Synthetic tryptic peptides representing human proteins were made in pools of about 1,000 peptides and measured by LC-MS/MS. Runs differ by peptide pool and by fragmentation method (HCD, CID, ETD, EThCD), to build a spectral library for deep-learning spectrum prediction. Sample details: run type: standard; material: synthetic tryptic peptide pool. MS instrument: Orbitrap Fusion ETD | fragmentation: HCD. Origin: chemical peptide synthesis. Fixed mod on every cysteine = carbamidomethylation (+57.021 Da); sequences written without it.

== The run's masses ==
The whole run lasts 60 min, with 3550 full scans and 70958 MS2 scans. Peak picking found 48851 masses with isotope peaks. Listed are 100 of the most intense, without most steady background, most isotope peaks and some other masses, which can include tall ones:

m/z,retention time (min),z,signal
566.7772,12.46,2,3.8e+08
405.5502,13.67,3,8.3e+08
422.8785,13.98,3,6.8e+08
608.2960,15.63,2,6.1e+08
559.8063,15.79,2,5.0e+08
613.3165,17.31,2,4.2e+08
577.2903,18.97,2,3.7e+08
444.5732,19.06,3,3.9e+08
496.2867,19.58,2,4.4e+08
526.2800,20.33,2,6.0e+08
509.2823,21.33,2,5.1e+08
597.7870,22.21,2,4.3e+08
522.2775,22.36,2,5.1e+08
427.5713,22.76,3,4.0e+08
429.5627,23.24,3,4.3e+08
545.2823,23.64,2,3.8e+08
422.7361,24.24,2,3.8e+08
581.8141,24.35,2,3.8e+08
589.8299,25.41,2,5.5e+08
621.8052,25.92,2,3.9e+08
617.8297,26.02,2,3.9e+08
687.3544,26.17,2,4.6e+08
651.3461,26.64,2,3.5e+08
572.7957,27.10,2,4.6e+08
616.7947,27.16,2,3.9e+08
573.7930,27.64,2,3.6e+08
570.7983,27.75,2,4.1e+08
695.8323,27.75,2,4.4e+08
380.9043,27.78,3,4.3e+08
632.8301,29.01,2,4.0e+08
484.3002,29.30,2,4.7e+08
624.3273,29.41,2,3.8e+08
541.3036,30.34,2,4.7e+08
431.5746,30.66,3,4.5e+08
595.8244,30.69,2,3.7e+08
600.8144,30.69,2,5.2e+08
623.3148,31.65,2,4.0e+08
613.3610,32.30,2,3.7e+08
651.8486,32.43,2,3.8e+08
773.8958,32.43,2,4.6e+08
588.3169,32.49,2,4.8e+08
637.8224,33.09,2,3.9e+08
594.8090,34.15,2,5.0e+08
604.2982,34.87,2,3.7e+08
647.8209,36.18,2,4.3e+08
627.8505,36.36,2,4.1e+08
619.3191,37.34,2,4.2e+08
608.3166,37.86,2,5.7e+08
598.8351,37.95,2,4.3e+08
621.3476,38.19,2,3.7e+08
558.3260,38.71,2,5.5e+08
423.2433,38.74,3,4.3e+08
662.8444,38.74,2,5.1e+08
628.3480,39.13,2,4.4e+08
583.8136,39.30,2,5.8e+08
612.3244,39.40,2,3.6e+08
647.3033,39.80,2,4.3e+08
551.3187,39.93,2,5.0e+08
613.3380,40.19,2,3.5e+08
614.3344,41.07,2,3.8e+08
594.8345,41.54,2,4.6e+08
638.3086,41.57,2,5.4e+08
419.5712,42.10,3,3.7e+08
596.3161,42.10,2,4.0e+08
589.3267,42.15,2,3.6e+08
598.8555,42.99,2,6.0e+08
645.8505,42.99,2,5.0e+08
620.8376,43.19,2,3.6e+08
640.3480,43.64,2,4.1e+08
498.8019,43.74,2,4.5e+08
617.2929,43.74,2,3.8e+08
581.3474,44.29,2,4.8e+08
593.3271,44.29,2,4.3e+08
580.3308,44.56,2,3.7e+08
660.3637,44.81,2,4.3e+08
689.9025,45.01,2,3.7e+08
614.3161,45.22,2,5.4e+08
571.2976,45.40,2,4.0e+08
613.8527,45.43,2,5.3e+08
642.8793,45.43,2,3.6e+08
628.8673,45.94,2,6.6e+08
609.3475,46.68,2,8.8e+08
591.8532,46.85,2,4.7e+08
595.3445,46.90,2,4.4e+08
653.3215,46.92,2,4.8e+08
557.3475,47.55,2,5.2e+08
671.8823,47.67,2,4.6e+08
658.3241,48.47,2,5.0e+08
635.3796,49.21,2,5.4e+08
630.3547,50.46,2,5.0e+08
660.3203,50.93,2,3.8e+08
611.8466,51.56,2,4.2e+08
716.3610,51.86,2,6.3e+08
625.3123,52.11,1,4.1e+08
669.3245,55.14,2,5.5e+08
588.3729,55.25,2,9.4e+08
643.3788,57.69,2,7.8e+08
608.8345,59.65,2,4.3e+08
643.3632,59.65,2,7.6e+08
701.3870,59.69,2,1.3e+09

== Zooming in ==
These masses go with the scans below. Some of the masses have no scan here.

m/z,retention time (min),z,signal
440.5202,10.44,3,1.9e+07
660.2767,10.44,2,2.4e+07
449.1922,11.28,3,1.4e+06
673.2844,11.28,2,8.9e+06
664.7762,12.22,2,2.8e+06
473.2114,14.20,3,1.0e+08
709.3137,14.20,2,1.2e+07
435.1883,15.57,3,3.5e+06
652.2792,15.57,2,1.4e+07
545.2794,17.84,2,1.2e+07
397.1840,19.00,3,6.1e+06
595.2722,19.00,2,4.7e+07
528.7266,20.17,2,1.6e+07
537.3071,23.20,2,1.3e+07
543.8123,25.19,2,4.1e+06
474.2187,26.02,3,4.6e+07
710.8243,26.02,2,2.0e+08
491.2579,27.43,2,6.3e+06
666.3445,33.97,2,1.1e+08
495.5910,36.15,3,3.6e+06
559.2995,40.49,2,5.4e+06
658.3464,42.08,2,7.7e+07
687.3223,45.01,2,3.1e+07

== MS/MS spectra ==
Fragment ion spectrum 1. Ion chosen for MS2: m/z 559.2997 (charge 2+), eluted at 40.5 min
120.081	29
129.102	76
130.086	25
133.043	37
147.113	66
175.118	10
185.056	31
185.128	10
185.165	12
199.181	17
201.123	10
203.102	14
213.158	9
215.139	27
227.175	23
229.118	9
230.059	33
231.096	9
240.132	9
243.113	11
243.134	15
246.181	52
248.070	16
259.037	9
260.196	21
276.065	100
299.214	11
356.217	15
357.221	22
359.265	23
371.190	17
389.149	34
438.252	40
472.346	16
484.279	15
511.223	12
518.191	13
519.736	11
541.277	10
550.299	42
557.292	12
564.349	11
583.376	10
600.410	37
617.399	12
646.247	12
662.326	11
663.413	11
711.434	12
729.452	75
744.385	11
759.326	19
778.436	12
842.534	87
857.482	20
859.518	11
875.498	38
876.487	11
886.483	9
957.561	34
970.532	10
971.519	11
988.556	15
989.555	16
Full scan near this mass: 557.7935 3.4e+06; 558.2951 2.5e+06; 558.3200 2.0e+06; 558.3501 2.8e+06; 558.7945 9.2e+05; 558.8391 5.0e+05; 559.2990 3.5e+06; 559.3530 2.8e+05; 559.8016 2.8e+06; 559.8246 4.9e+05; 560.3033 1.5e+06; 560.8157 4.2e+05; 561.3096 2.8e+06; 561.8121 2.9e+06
Proposed sequence: CDLEQLIVK
Match probability: 0.99
Other candidates: none
Assignments:
  129.102 y1-H2O
  130.086 y1-NH3
  133.043 a1
  147.113 y1
  185.165 int IV-CO
  199.181 int LI-CO
  201.123 int DL-CO
  213.158 int IV
  215.139 int LE-CO
  227.175 int LI
  229.118 int DL
  243.134 int LE
  246.181 y2
  248.070 a2
  276.065 b2
  359.265 y3
  371.190 int LEQ
  389.149 b3
  472.346 y4
  484.279 int LEQL
  518.191 b4
  550.299 prec-H2O^2
  583.376 y5-NH3
  600.410 y5
  646.247 b5
  711.434 y6-H2O
  729.452 y6
  759.326 b6
  842.534 y7
  957.561 y8

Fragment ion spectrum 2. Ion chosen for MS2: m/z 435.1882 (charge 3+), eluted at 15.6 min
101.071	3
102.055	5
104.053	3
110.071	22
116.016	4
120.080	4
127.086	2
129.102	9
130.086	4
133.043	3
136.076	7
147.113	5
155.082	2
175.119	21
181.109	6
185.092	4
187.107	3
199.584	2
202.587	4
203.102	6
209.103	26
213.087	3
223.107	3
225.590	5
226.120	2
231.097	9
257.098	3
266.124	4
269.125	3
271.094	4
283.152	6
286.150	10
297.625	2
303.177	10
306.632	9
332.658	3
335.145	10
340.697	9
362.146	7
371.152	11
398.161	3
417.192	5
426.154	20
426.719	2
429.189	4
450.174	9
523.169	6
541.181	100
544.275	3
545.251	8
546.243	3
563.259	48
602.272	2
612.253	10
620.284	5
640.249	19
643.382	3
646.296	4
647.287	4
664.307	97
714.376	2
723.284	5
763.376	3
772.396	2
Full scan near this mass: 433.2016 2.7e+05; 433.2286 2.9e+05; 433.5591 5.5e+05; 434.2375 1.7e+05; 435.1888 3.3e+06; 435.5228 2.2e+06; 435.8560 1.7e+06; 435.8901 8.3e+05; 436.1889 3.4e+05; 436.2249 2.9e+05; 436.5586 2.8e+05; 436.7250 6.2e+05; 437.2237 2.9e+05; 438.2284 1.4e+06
Proposed sequence: HAGCDVTEMQR
Match probability: 0.99
Other candidates: none
Assignments:
  101.071 imm. Q
  102.055 imm. E
  104.053 imm. M
  110.071 imm. H
  133.043 imm. C(cam)
  175.119 y1
  181.109 a2
  203.102 int TE-CO
  209.103 b2
  213.087 int TE-H2O
  231.097 int TE
  266.124 b3
  271.094 b5^2
  286.150 y2-NH3
  303.177 y2
  332.658 y5^2
  362.146 b7-H2O^2
  371.152 b7^2
  398.161 a4
  417.192 y3-NH3
  426.154 b4
  429.189 prec-H2O^3
  523.169 b5-H2O
  541.181 b5
  545.251 y4-H2O
  563.259 y4
  612.253 a6
  640.249 b6
  646.296 y5-H2O
  647.287 y5-NH3
  664.307 y5
  723.284 b7-H2O
  763.376 y6

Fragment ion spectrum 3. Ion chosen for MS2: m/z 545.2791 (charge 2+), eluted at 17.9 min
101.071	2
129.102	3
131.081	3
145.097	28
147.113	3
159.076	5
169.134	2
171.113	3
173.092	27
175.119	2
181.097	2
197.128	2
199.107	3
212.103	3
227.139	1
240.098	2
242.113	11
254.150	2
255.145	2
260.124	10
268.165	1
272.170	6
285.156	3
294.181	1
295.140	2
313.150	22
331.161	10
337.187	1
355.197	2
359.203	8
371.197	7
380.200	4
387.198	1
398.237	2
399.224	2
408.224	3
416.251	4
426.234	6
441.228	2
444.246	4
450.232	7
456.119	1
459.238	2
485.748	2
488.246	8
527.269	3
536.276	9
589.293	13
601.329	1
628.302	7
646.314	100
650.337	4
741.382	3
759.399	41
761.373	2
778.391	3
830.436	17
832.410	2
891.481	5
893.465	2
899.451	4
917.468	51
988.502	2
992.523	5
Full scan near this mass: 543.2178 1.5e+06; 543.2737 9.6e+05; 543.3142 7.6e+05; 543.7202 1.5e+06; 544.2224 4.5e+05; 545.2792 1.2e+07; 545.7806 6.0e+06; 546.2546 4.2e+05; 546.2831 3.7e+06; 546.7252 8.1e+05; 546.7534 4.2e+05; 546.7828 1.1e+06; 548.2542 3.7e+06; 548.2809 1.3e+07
Proposed sequence: TASALGTESPR
Match probability: 0.99
Other candidates: none
Assignments:
  131.081 int AS-CO
  145.097 a2
  159.076 int AS
  171.113 int LG
  173.092 b2
  175.119 y1
  242.113 b3-H2O
  255.145 y2-NH3
  260.124 b3
  272.170 y2
  313.150 b4-H2O
  331.161 b4
  359.203 y3
  371.197 y7-H2O^2
  380.200 y7^2
  416.251 a5
  426.234 b5-H2O
  444.246 b5
  450.232 y9-H2O^2
  459.238 y9^2
  485.748 y10-H2O^2
  488.246 y4
  536.276 prec-H2O^2
  589.293 y5
  628.302 y6-H2O
  646.314 y6
  741.382 y7-H2O
  759.399 y7
  830.436 y8
  899.451 y9-H2O
  917.468 y9
  988.502 y10

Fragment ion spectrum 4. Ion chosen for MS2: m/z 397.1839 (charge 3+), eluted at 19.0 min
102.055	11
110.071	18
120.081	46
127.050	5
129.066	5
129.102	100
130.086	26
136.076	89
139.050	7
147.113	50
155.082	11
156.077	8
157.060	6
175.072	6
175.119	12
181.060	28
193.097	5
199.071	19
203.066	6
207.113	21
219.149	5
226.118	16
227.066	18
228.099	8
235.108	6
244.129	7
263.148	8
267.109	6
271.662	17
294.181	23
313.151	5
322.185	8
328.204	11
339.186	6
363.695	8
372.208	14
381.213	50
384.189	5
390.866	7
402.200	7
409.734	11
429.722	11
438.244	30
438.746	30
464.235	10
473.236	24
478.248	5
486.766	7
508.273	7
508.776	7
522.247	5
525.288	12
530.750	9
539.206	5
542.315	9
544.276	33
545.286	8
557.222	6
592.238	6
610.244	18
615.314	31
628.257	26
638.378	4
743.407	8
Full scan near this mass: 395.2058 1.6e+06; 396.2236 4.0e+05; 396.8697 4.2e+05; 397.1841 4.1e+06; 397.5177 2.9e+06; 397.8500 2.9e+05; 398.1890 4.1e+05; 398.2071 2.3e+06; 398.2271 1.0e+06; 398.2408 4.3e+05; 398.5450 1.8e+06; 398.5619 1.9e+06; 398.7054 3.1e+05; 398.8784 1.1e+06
Proposed sequence: EDSDKAYSFK
Match probability: 0.99
Other candidates: none
Assignments:
  102.055 a1
  120.081 imm. F
  129.102 y1-H2O
  130.086 y1-NH3
  136.076 imm. Y
  147.113 y1
  175.072 int DS-CO
  203.066 int DS
  207.113 int AY-CO
  227.066 b2-H2O
  235.108 int AY
  244.129 int DK
  294.181 y2
  363.695 y6-NH3^2
  372.208 y6^2
  381.213 y3
  402.200 int SDKA
  429.722 y7^2
  464.235 y8-H2O^2
  473.236 y8^2
  530.750 y9^2
  544.276 y4
  545.286 y4 13C
  557.222 b5-H2O
  615.314 y5
  628.257 b6-H2O
  743.407 y6

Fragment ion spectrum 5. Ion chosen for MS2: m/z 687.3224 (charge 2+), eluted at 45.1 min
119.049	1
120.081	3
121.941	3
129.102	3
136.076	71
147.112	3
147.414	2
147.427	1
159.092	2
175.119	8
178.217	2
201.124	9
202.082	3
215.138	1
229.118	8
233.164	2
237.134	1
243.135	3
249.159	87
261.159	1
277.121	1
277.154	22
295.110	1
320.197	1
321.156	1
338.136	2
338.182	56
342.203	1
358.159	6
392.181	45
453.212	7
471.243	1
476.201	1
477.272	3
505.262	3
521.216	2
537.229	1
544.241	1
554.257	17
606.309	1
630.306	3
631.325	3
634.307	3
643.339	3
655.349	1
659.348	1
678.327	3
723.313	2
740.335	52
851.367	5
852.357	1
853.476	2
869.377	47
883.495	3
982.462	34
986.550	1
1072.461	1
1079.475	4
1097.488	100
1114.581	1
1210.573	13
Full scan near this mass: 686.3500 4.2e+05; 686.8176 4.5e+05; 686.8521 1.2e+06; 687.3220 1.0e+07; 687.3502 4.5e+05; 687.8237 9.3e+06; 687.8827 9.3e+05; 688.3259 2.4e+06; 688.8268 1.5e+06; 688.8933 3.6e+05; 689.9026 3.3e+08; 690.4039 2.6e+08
Proposed sequence: YLDLEWTDYR
Match probability: 0.99
Other candidates: none
Assignments:
  136.076 imm. Y
  159.092 imm. W
  175.119 y1
  201.124 int LD-CO
  215.138 int LE-CO
  229.118 int LD
  243.135 int LE
  249.159 a2
  277.154 b2
  321.156 y2-NH3
  338.182 y2
  342.203 int LDL
  358.159 int DLE
  392.181 b3
  453.212 y3
  471.243 int LDLE
  477.272 a4
  505.262 b4
  537.229 y4-NH3
  544.241 int DLEW
  554.257 y4
  606.309 a5
  634.307 b5
  723.313 y5-NH3
  740.335 y5
  851.367 y6-H2O
  852.357 y6-NH3
  869.377 y6
  982.462 y7
  1079.475 y8-H2O
  1097.488 y8
  1210.573 y9

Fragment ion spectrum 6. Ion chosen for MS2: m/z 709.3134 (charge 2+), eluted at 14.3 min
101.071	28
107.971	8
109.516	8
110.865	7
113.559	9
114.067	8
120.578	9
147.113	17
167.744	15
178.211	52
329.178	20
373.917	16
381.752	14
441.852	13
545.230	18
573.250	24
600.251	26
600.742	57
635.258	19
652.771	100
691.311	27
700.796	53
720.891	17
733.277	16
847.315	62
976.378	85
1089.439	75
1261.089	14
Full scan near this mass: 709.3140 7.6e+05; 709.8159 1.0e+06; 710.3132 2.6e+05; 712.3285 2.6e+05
Proposed sequence: LSQLENCHCEK
Match probability: 0.99
Other candidates: none
Assignments:
  101.071 imm. Q
  147.113 y1
  329.178 b3
  545.230 y8^2
  573.250 y4
  600.251 y9-H2O^2
  600.742 y9-NH3^2
  652.771 y10^2
  700.796 prec-NH3^2
  733.277 y5
  847.315 y6
  976.378 y7
  1089.439 y8

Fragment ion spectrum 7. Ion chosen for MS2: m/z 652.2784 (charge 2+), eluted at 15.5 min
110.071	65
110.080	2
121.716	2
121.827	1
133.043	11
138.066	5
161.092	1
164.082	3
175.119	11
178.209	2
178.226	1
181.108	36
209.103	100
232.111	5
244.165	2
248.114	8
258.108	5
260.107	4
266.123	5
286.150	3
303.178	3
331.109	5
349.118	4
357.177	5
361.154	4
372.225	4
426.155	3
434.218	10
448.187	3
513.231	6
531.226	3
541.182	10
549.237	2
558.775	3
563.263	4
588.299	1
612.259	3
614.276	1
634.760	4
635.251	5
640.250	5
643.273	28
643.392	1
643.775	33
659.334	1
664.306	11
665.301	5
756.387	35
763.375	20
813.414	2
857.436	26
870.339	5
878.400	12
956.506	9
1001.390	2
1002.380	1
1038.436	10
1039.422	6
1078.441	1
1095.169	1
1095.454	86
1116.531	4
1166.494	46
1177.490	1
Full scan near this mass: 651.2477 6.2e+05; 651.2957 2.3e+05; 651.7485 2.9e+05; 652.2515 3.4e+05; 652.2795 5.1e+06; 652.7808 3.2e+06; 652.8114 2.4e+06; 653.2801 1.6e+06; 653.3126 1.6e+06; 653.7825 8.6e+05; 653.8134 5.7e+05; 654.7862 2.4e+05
The same neutral mass as scan 2, at another charge and at about the same time. Recurring here: scan 2's b4, b5, b6, y1, y2, y4, y5 and y6.
Proposed sequence: HAGCDVTEMQR
Match probability: 0.99
Other candidates: none
Assignments:
  110.071 imm. H
  133.043 imm. C(cam)
  175.119 y1
  181.108 a2
  209.103 b2
  232.111 int MQ-CO
  248.114 b3-H2O
  260.107 int MQ
  266.123 b3
  286.150 y2-NH3
  303.178 y2
  426.155 b4
  434.218 y3
  541.182 b5
  563.263 y4
  612.259 a6
  640.250 b6
  643.273 prec-H2O^2
  643.775 prec-H2O^2 13C
  664.306 y5
  665.301 y5 13C
  763.375 y6
  870.339 b8
  878.400 y7
  1038.436 y8
  1039.422 y8 13C
  1095.454 y9
  1166.494 y10
Probable co-eluting peptide: TSCVTPASEQPK, charge 2, m/z 652.81; its peaks: y2 244.165, b3 349.118, y3 372.225, b4 448.187, b5 549.237, y5 588.299, y6 659.334, y7 756.387, y8 857.436, y9 956.506, y10 1116.531

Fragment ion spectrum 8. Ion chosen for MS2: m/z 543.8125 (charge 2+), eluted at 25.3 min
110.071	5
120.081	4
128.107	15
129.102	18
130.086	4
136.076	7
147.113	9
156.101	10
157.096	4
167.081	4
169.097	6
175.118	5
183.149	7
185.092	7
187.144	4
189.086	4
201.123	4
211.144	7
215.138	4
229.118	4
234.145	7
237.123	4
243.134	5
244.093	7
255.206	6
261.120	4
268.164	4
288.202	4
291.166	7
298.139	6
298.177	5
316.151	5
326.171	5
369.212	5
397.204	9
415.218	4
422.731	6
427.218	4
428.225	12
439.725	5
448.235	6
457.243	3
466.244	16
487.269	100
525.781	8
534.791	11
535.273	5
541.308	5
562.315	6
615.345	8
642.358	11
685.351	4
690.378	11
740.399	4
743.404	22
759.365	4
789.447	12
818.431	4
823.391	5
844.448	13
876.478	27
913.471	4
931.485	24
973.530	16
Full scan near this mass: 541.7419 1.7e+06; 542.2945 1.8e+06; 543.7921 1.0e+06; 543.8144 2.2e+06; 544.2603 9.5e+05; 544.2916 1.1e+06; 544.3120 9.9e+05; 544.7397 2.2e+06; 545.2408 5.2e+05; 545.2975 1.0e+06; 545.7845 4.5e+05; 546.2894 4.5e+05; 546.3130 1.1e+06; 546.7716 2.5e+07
Proposed sequence: LPSVQTNISK
Match probability: 0.99
Other candidates: none
Assignments:
  129.102 y1-H2O
  130.086 y1-NH3
  147.113 y1
  183.149 a2
  211.144 b2
  234.145 y2
  298.177 b3
  457.243 int QTNI
  487.269 y9^2
  562.315 y5
  690.378 y6
  740.399 b7
  789.447 y7
  876.478 y8
  973.530 y9

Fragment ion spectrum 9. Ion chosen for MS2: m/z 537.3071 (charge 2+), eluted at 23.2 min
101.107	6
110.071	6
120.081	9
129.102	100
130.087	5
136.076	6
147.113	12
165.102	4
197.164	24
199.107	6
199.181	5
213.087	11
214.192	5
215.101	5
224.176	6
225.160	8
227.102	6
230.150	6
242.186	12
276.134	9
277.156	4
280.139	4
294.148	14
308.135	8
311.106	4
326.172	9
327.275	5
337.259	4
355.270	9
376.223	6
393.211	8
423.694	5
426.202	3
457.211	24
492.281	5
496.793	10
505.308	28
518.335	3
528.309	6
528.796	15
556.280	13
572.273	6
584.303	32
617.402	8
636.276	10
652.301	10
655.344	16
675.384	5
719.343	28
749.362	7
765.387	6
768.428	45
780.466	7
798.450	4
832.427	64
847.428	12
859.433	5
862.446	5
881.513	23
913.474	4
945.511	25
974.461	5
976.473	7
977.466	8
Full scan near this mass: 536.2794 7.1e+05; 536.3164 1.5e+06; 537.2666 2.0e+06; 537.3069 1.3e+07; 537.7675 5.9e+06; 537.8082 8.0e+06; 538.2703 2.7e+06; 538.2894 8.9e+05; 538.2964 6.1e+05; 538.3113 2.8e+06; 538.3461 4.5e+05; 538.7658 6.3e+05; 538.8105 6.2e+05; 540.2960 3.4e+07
Proposed sequence: KIIYVYM[Oxidation]K
Match probability: 0.99
Other candidates: none
Assignments:
  101.107 a1
  129.102 y1-H2O
  130.087 y1-NH3
  136.076 imm. Y
  147.113 y1
  214.192 a2
  224.176 b2-H2O
  225.160 b2-NH3
  230.150 y2-CH4SO
  242.186 b2
  276.134 y2-H2O
  294.148 y2
  327.275 a3
  337.259 b3-H2O
  355.270 b3
  376.223 int IYV
  393.211 y3-CH4SO
  426.202 int YVY
  457.211 y3
  492.281 y4-CH4SO
  505.308 prec-CH4SO^2
  518.335 b4
  528.796 prec-NH3^2
  556.280 y4
  617.402 b5
  655.344 y5-CH4SO
  719.343 y5
  768.428 y6-CH4SO
  780.466 b6
  832.427 y6
  881.513 y7-CH4SO
  945.511 y7

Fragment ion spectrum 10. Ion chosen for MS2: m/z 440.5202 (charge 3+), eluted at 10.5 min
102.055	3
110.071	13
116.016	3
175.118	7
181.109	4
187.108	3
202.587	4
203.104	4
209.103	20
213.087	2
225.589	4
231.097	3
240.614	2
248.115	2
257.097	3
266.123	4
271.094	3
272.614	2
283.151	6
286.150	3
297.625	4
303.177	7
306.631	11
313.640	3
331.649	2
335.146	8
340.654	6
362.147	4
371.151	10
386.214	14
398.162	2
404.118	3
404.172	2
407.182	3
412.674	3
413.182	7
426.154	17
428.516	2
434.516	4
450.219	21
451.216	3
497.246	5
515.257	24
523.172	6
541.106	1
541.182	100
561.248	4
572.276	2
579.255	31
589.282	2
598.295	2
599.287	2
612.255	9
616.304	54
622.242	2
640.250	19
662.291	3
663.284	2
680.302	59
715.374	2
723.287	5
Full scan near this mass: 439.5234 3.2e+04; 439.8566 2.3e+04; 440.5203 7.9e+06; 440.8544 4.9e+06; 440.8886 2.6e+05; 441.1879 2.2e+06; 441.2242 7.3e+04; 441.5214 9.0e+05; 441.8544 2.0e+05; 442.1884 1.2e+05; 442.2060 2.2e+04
Against scan 2, this peptide measures about 16.00 Da heavier. Shared peaks include scan 2's b3, b4, b5, b5^2, b6, b7^2, y1 and y2. Shifted by that mass, divided by the ion's charge: scan 2's y4 to 579.255, y5 to 680.302, y5^2 to 340.654.
Proposed sequence: HAGCDVTEM[Oxidation]QR
Match probability: 0.99
Other candidates: none
Assignments:
  102.055 imm. E
  110.071 imm. H
  175.118 y1
  181.109 a2
  203.104 int TE-CO
  209.103 b2
  213.087 int TE-H2O
  231.097 int TE
  248.115 b3-H2O
  266.123 b3
  271.094 b5^2
  286.150 y2-NH3
  303.177 y2
  331.649 y5-H2O^2
  340.654 y5^2
  362.147 b7-H2O^2
  371.151 b7^2
  386.214 y3-CH4SO
  398.162 a4
  404.118 int AGCD
  426.154 b4
  434.516 prec-H2O^3
  515.257 y4-CH4SO
  523.172 b5-H2O
  541.182 b5
  561.248 y4-H2O
  579.255 y4
  612.255 a6
  616.304 y5-CH4SO
  622.242 b6-H2O
  640.250 b6
  662.291 y5-H2O
  663.284 y5-H2O 13C
  680.302 y5
  715.374 y6-CH4SO
  723.287 b7-H2O

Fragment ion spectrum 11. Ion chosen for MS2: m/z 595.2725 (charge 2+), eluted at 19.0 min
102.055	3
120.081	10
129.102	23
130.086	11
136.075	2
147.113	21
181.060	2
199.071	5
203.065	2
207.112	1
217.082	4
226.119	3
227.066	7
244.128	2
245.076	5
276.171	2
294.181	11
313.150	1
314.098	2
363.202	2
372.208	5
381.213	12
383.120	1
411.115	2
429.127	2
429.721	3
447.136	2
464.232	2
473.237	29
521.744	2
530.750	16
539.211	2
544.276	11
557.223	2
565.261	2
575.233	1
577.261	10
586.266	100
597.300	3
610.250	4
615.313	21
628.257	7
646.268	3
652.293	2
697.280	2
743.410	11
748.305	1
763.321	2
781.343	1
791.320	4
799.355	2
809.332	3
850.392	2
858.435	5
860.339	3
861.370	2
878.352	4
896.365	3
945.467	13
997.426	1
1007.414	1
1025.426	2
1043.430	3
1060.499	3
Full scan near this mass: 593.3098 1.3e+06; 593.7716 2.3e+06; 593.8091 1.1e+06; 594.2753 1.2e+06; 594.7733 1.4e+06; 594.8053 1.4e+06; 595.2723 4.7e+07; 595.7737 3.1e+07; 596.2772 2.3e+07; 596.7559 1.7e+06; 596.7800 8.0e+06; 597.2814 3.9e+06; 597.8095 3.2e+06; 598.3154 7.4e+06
The same neutral mass as scan 4, at another charge and at about the same time. The peaks in common include scan 4's y3, y4, y5, y6, y6^2, y7^2, y8^2 and y9^2.
Proposed sequence: EDSDKAYSFK
Match probability: 0.99
Other candidates: none
Assignments:
  102.055 a1
  120.081 imm. F
  129.102 y1-H2O
  130.086 y1-NH3
  136.075 imm. Y
  147.113 y1
  203.065 int DS
  217.082 a2
  227.066 b2-H2O
  244.128 int DK
  245.076 b2
  276.171 y2-H2O
  294.181 y2
  314.098 b3-H2O
  363.202 y3-H2O
  372.208 y6^2
  381.213 y3
  429.127 b4-H2O
  429.721 y7^2
  447.136 b4
  464.232 y8-H2O^2
  473.237 y8^2
  521.744 y9-H2O^2
  530.750 y9^2
  544.276 y4
  557.223 b5-H2O
  575.233 b5
  586.266 prec-H2O^2
  597.300 y5-H2O
  615.313 y5
  628.257 b6-H2O
  646.268 b6
  743.410 y6
  781.343 a7
  791.320 b7-H2O
  809.332 b7
  858.435 y7
  878.352 b8-H2O
  896.365 b8
  945.467 y8
  1025.426 b9-H2O
  1043.430 b9
  1060.499 y9

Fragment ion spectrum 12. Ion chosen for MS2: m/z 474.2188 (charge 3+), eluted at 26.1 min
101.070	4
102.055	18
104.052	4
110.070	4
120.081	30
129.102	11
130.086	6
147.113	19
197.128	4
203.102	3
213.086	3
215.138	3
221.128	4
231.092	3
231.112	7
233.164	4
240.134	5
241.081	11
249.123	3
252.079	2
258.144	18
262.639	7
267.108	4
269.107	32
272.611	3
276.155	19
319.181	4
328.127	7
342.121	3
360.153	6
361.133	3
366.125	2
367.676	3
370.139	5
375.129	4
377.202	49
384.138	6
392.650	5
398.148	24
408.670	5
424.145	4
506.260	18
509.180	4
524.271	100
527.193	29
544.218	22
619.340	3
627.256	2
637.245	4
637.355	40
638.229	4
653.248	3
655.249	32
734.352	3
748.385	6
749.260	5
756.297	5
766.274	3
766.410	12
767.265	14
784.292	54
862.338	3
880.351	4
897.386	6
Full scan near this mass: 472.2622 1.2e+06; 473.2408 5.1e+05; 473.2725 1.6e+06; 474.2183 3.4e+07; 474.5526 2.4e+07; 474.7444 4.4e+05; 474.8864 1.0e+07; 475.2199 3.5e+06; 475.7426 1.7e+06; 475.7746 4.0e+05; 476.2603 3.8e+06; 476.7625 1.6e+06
Proposed sequence: MHEEQELFTEK
Match probability: 0.99
Other candidates: none
Assignments:
  101.070 imm. Q
  102.055 imm. E
  104.052 imm. M
  110.070 imm. H
  120.081 imm. F
  129.102 y1-H2O
  130.086 y1-NH3
  147.113 y1
  221.128 int FT-CO
  231.112 int FT-H2O
  249.123 int FT
  258.144 y2-H2O
  262.639 y4^2
  267.108 int HE
  269.107 b2
  276.155 y2
  319.181 y5^2
  328.127 b5^2
  377.202 y3
  384.138 b6-NH3^2
  392.650 b6^2
  398.148 b3
  506.260 y4-H2O
  509.180 b4-H2O
  524.271 y4
  527.193 b4
  619.340 y5-H2O
  627.256 a5
  637.245 b5-H2O
  637.355 y5
  638.229 b5-NH3
  655.249 b5
  748.385 y6-H2O
  756.297 a6
  766.274 b6-H2O
  767.265 b6-NH3
  784.292 b6
  880.351 b7-NH3

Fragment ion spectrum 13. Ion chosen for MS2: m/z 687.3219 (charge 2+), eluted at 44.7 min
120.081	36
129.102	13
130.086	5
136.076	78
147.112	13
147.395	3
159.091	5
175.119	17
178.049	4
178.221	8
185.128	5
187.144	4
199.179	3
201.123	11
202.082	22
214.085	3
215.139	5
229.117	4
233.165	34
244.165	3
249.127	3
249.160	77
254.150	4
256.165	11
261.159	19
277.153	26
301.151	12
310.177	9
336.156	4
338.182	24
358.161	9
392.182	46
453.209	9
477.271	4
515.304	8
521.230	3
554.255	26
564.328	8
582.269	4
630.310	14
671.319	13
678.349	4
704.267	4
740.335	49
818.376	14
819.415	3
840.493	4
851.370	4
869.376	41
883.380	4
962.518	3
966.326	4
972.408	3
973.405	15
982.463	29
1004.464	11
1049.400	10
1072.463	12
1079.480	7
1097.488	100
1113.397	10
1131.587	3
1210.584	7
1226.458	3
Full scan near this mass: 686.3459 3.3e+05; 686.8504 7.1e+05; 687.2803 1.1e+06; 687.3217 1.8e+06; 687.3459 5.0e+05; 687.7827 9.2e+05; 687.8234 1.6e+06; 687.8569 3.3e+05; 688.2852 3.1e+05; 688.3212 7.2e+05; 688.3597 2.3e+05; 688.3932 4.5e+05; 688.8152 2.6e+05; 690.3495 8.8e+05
The same precursor as scan 5 and at about the same time. Shared peaks include that scan's y1, y2, y3, y4, y5, y6, y7 and y8.
Proposed sequence: YLDLEWTDYR
Match probability: 0.99
Other candidates: none
Assignments:
  136.076 imm. Y
  159.091 imm. W
  175.119 y1
  201.123 int LD-CO
  229.117 int LD
  249.160 a2
  277.153 b2
  338.182 y2
  358.161 int DLE
  392.182 b3
  453.209 y3
  554.255 y4
  740.335 y5
  851.370 y6-H2O
  869.376 y6
  982.463 y7
  1079.480 y8-H2O
  1097.488 y8

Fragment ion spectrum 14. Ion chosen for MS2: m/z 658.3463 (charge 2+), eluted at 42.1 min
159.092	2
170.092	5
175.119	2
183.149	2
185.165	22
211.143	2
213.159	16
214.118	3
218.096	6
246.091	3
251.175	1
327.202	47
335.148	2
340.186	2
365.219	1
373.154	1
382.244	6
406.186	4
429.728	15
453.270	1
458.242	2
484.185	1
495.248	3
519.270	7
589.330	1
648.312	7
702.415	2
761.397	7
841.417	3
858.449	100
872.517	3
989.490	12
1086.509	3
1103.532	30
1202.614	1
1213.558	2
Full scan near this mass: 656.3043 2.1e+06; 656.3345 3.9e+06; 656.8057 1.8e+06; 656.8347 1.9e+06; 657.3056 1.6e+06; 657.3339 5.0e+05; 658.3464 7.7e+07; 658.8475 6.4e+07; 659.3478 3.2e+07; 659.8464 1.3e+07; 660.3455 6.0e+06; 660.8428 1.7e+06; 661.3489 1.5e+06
Proposed sequence: LVNMPLELACR
Match probability: 0.99
Other candidates: none
Assignments:
  175.119 y1
  183.149 int PL-CO
  185.165 a2
  211.143 int PL
  213.159 b2
  214.118 int VN
  218.096 int NM-CO
  246.091 int NM
  327.202 b3
  335.148 y2
  340.186 int PLE
  406.186 y3
  429.728 y7^2
  453.270 int PLEL
  458.242 b4
  495.248 y8^2
  519.270 y4
  648.312 y5
  761.397 y6
  841.417 y7-NH3
  858.449 y7
  989.490 y8
  1086.509 y9-NH3
  1103.532 y9

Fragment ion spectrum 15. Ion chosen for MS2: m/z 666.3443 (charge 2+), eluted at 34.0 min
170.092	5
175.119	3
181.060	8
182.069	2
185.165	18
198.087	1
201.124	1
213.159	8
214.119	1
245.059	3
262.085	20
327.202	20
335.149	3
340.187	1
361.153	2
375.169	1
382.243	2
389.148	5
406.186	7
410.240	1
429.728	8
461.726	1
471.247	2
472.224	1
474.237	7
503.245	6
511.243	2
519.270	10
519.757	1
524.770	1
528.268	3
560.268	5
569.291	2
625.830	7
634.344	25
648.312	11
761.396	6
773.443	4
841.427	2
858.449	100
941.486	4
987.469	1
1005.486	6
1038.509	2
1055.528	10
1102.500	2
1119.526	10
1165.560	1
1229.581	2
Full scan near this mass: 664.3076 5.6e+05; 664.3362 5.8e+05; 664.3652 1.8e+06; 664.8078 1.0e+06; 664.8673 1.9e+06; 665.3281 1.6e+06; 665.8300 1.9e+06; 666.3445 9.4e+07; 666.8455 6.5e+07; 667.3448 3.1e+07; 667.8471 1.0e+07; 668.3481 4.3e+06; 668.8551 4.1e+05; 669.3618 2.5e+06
Against scan 14, this peptide measures about 16.00 Da heavier. Shared peaks include scan 14's y1, y2, y3, y4, y5, y6, y7 and y7^2. Shifted by that mass, divided by the ion's charge: that scan's b4 to 474.237, y8 to 1005.486, y8^2 to 503.245, y9 to 1119.526.
Proposed sequence: LVNM[Oxidation]PLELACR
Match probability: 0.99
Other candidates: none
Assignments:
  175.119 y1
  185.165 a2
  213.159 b2
  214.119 int VN
  262.085 int NM[Oxidation]
  327.202 b3
  335.149 y2
  340.187 int PLE
  361.153 int VNM[Oxidation]
  406.186 y3
  410.240 b4-CH4SO
  429.728 y7^2
  471.247 y8-CH4SO^2
  472.224 int NM[Oxidation]PL
  474.237 b4
  503.245 y8^2
  519.270 y4
  528.268 y9-CH4SO^2
  560.268 y9^2
  634.344 prec-CH4SO^2
  648.312 y5
  761.396 y6
  841.427 y7-NH3
  858.449 y7
  941.486 y8-CH4SO
  987.469 y8-H2O
  1005.486 y8
  1055.528 y9-CH4SO
  1102.500 y9-NH3
  1119.526 y9

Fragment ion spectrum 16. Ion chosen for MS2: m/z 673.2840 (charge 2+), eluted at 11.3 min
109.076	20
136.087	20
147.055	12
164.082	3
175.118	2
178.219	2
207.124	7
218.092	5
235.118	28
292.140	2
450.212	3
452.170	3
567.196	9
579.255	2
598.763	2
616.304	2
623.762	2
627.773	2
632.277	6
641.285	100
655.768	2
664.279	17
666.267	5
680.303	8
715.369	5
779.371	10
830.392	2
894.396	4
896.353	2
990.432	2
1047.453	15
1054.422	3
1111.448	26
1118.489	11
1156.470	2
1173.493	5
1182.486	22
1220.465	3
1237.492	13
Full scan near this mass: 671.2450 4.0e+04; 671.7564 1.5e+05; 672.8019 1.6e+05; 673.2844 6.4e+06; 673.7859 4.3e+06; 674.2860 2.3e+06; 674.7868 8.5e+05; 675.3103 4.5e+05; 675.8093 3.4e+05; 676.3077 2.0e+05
Against scan 10, the neutral mass is about 26.01 Da heavier. Recurring here: scan 10's y1, y4 and y5. Moved by the same mass: that scan's b2 to 235.118, b3 to 292.140, b4 to 452.170, b5 to 567.196, b6 to 666.267.
Proposed sequence: [Delta:H(2)C(2)]-HAGCDVTEM[Oxidation]QR
Match probability: 0.80
Other candidates: none
Assignments:
  136.087 a1
  164.082 b1
  175.118 y1
  207.124 a2
  235.118 b2
  292.140 b3
  450.212 y3
  452.170 b4
  567.196 b5
  579.255 y4
  616.304 y5-CH4SO
  641.285 prec-CH4SO^2
  664.279 prec-H2O^2
  666.267 b6
  680.303 y5
  715.369 y6-CH4SO
  779.371 y6
  830.392 y7-CH4SO
  894.396 y7
  896.353 b8
  990.432 y8-CH4SO
  1047.453 y9-CH4SO
  1054.422 y8
  1111.448 y9
  1118.489 y10-CH4SO
  1182.486 y10

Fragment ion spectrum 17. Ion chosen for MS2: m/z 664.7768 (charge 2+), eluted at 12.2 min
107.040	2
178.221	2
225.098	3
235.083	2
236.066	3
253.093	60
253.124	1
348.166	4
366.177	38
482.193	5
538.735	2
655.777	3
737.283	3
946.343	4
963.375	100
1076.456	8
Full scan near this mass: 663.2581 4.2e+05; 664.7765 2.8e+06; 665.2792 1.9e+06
Proposed sequence: DHETTMACAHR
Match probability: 0.60
Other candidates: none
Assignments:
  225.098 a2
  235.083 b2-H2O
  253.093 b2
  366.177 y3-NH3
  538.735 y9^2
  655.777 prec-H2O^2
  946.343 b8
  1076.456 y9

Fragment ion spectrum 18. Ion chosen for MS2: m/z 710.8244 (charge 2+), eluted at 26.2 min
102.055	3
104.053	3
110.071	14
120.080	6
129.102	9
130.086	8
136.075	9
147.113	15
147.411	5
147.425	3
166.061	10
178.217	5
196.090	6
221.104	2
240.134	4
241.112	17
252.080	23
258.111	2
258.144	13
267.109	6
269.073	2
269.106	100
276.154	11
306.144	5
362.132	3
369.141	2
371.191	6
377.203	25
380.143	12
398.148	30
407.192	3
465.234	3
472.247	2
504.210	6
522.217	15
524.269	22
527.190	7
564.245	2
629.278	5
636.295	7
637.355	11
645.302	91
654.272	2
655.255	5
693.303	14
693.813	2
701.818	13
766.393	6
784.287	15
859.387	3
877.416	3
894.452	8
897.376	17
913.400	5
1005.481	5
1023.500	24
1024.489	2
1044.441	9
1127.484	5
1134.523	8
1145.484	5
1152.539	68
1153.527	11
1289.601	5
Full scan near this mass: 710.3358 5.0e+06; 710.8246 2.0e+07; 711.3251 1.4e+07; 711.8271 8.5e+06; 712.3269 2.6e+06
The same neutral mass as scan 12, at another charge and at about the same time. The peaks in common include scan 12's b4, b5, b6, y1, y2, y3, y4 and y5.
Proposed sequence: MHEEQELFTEK
Match probability: 0.99
Other candidates: none
Assignments:
  102.055 imm. E
  104.053 imm. M
  110.071 imm. H
  120.080 imm. F
  129.102 y1-H2O
  130.086 y1-NH3
  147.113 y1
  241.112 a2
  258.111 int EQ
  258.144 y2-H2O
  267.109 int HE
  269.106 b2
  276.154 y2
  371.191 int QEL
  377.203 y3
  380.143 b3-H2O
  398.148 b3
  524.269 y4
  527.190 b4
  564.245 b9-H2O^2
  636.295 y10-H2O^2
  637.355 y5
  645.302 y10^2
  655.255 b5
  701.818 prec-H2O^2
  766.393 y6
  784.287 b6
  877.416 y7-NH3
  894.452 y7
  897.376 b7
  1005.481 y8-H2O
  1023.500 y8
  1024.489 y8 13C
  1044.441 b8
  1127.484 b9-H2O
  1134.523 y9-H2O
  1145.484 b9
  1152.539 y9
  1153.527 y9 13C
  1289.601 y10

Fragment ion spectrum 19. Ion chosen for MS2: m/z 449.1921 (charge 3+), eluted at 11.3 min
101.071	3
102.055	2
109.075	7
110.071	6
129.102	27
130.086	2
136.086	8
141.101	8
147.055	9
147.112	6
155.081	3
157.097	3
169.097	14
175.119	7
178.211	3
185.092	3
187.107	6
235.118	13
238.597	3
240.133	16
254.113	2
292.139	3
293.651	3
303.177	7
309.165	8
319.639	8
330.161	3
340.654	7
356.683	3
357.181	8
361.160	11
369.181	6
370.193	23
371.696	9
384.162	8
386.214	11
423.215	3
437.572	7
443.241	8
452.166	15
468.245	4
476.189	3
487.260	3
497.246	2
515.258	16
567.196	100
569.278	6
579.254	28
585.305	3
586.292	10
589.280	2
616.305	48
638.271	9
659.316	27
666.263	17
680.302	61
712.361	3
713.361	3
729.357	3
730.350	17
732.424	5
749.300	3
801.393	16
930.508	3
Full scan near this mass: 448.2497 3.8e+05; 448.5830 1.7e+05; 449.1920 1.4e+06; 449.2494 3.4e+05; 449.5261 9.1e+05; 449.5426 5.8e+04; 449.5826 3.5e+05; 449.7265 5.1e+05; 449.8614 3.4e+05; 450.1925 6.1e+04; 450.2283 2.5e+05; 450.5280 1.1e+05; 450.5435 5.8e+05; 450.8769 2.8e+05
Relative to scan 10, this peptide measures about 26.02 Da heavier. The peaks in common include scan 10's y1, y2, y4, y5 and y5^2. Shifted by that mass: that scan's b2 to 235.118, b3 to 292.139, b4 to 452.166, b5 to 567.196, b6 to 666.263.
Proposed sequence: [Delta:H(2)C(2)]-HAGCDVTEM[Oxidation]QR
Match probability: 0.70
Other candidates: none
Assignments:
  101.071 imm. Q
  102.055 imm. E
  110.071 imm. H
  136.086 a1
  175.119 y1
  235.118 b2
  292.139 b3
  303.177 y2
  330.161 int VTE
  340.654 y5^2
  384.162 b7^2
  386.214 y3-CH4SO
  452.166 b4
  515.258 y4-CH4SO
  567.196 b5
  579.254 y4
  616.305 y5-CH4SO
  638.271 a6
  666.263 b6
  680.302 y5
  749.300 b7-H2O

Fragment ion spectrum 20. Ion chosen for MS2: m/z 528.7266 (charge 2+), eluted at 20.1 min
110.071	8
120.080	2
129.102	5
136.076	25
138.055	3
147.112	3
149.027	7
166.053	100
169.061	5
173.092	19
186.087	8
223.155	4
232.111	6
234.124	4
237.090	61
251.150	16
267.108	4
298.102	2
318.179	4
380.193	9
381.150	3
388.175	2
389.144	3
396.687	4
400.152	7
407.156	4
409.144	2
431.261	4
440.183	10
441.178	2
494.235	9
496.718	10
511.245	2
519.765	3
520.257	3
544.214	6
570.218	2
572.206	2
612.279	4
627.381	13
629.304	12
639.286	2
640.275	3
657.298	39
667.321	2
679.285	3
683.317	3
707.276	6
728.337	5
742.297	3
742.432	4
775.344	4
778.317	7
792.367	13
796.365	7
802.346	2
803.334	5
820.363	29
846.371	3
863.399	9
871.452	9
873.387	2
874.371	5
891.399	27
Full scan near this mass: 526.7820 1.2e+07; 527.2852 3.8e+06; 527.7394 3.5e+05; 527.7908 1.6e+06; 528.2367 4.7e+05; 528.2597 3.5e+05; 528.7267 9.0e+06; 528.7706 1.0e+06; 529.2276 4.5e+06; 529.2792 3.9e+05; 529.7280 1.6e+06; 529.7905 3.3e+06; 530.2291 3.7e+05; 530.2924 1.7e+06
Proposed sequence: LHENYYAM[Oxidation]
Match probability: 0.99
Other candidates: none
Assignments:
  110.071 imm. H
  136.076 imm. Y
  166.053 y1
  173.092 y2-CH4SO
  223.155 a2
  237.090 y2
  251.150 b2
  267.108 int HE
  380.193 b3
  381.150 int HEN
  389.144 int ENY-H2O
  400.152 y3
  407.156 int ENY
  441.178 int NYY
  494.235 b4
  544.214 int HENY
  570.218 int ENYY
  629.304 a5
  639.286 b5-H2O
  640.275 b5-NH3
  657.298 b5
  742.297 y6-CH4SO
  792.367 a6
  802.346 b6-H2O
  803.334 b6-NH3
  820.363 b6
  863.399 a7
  873.387 b7-H2O
  874.371 b7-NH3
  891.399 b7

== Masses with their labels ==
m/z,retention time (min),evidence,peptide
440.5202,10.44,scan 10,HAGCDVTEM[Oxidation]QR
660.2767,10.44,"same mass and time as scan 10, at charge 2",HAGCDVTEM[Oxidation]QR
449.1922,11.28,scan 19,[Delta:H(2)C(2)]-HAGCDVTEM[Oxidation]QR (uncertain)
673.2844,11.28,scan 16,[Delta:H(2)C(2)]-HAGCDVTEM[Oxidation]QR (uncertain)
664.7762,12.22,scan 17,DHETTMACAHR (uncertain)
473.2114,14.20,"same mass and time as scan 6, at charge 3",LSQLENCHCEK
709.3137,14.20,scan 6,LSQLENCHCEK
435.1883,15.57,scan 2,HAGCDVTEMQR
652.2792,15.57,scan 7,HAGCDVTEMQR
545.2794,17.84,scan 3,TASALGTESPR
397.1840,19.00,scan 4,EDSDKAYSFK
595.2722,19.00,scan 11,EDSDKAYSFK
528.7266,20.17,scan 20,LHENYYAM[Oxidation]
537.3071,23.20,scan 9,KIIYVYM[Oxidation]K
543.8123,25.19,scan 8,LPSVQTNISK
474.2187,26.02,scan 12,MHEEQELFTEK
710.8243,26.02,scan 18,MHEEQELFTEK
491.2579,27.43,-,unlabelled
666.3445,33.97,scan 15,LVNM[Oxidation]PLELACR
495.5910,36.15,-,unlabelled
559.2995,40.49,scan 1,CDLEQLIVK
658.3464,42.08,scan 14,LVNMPLELACR
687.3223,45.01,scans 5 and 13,YLDLEWTDYR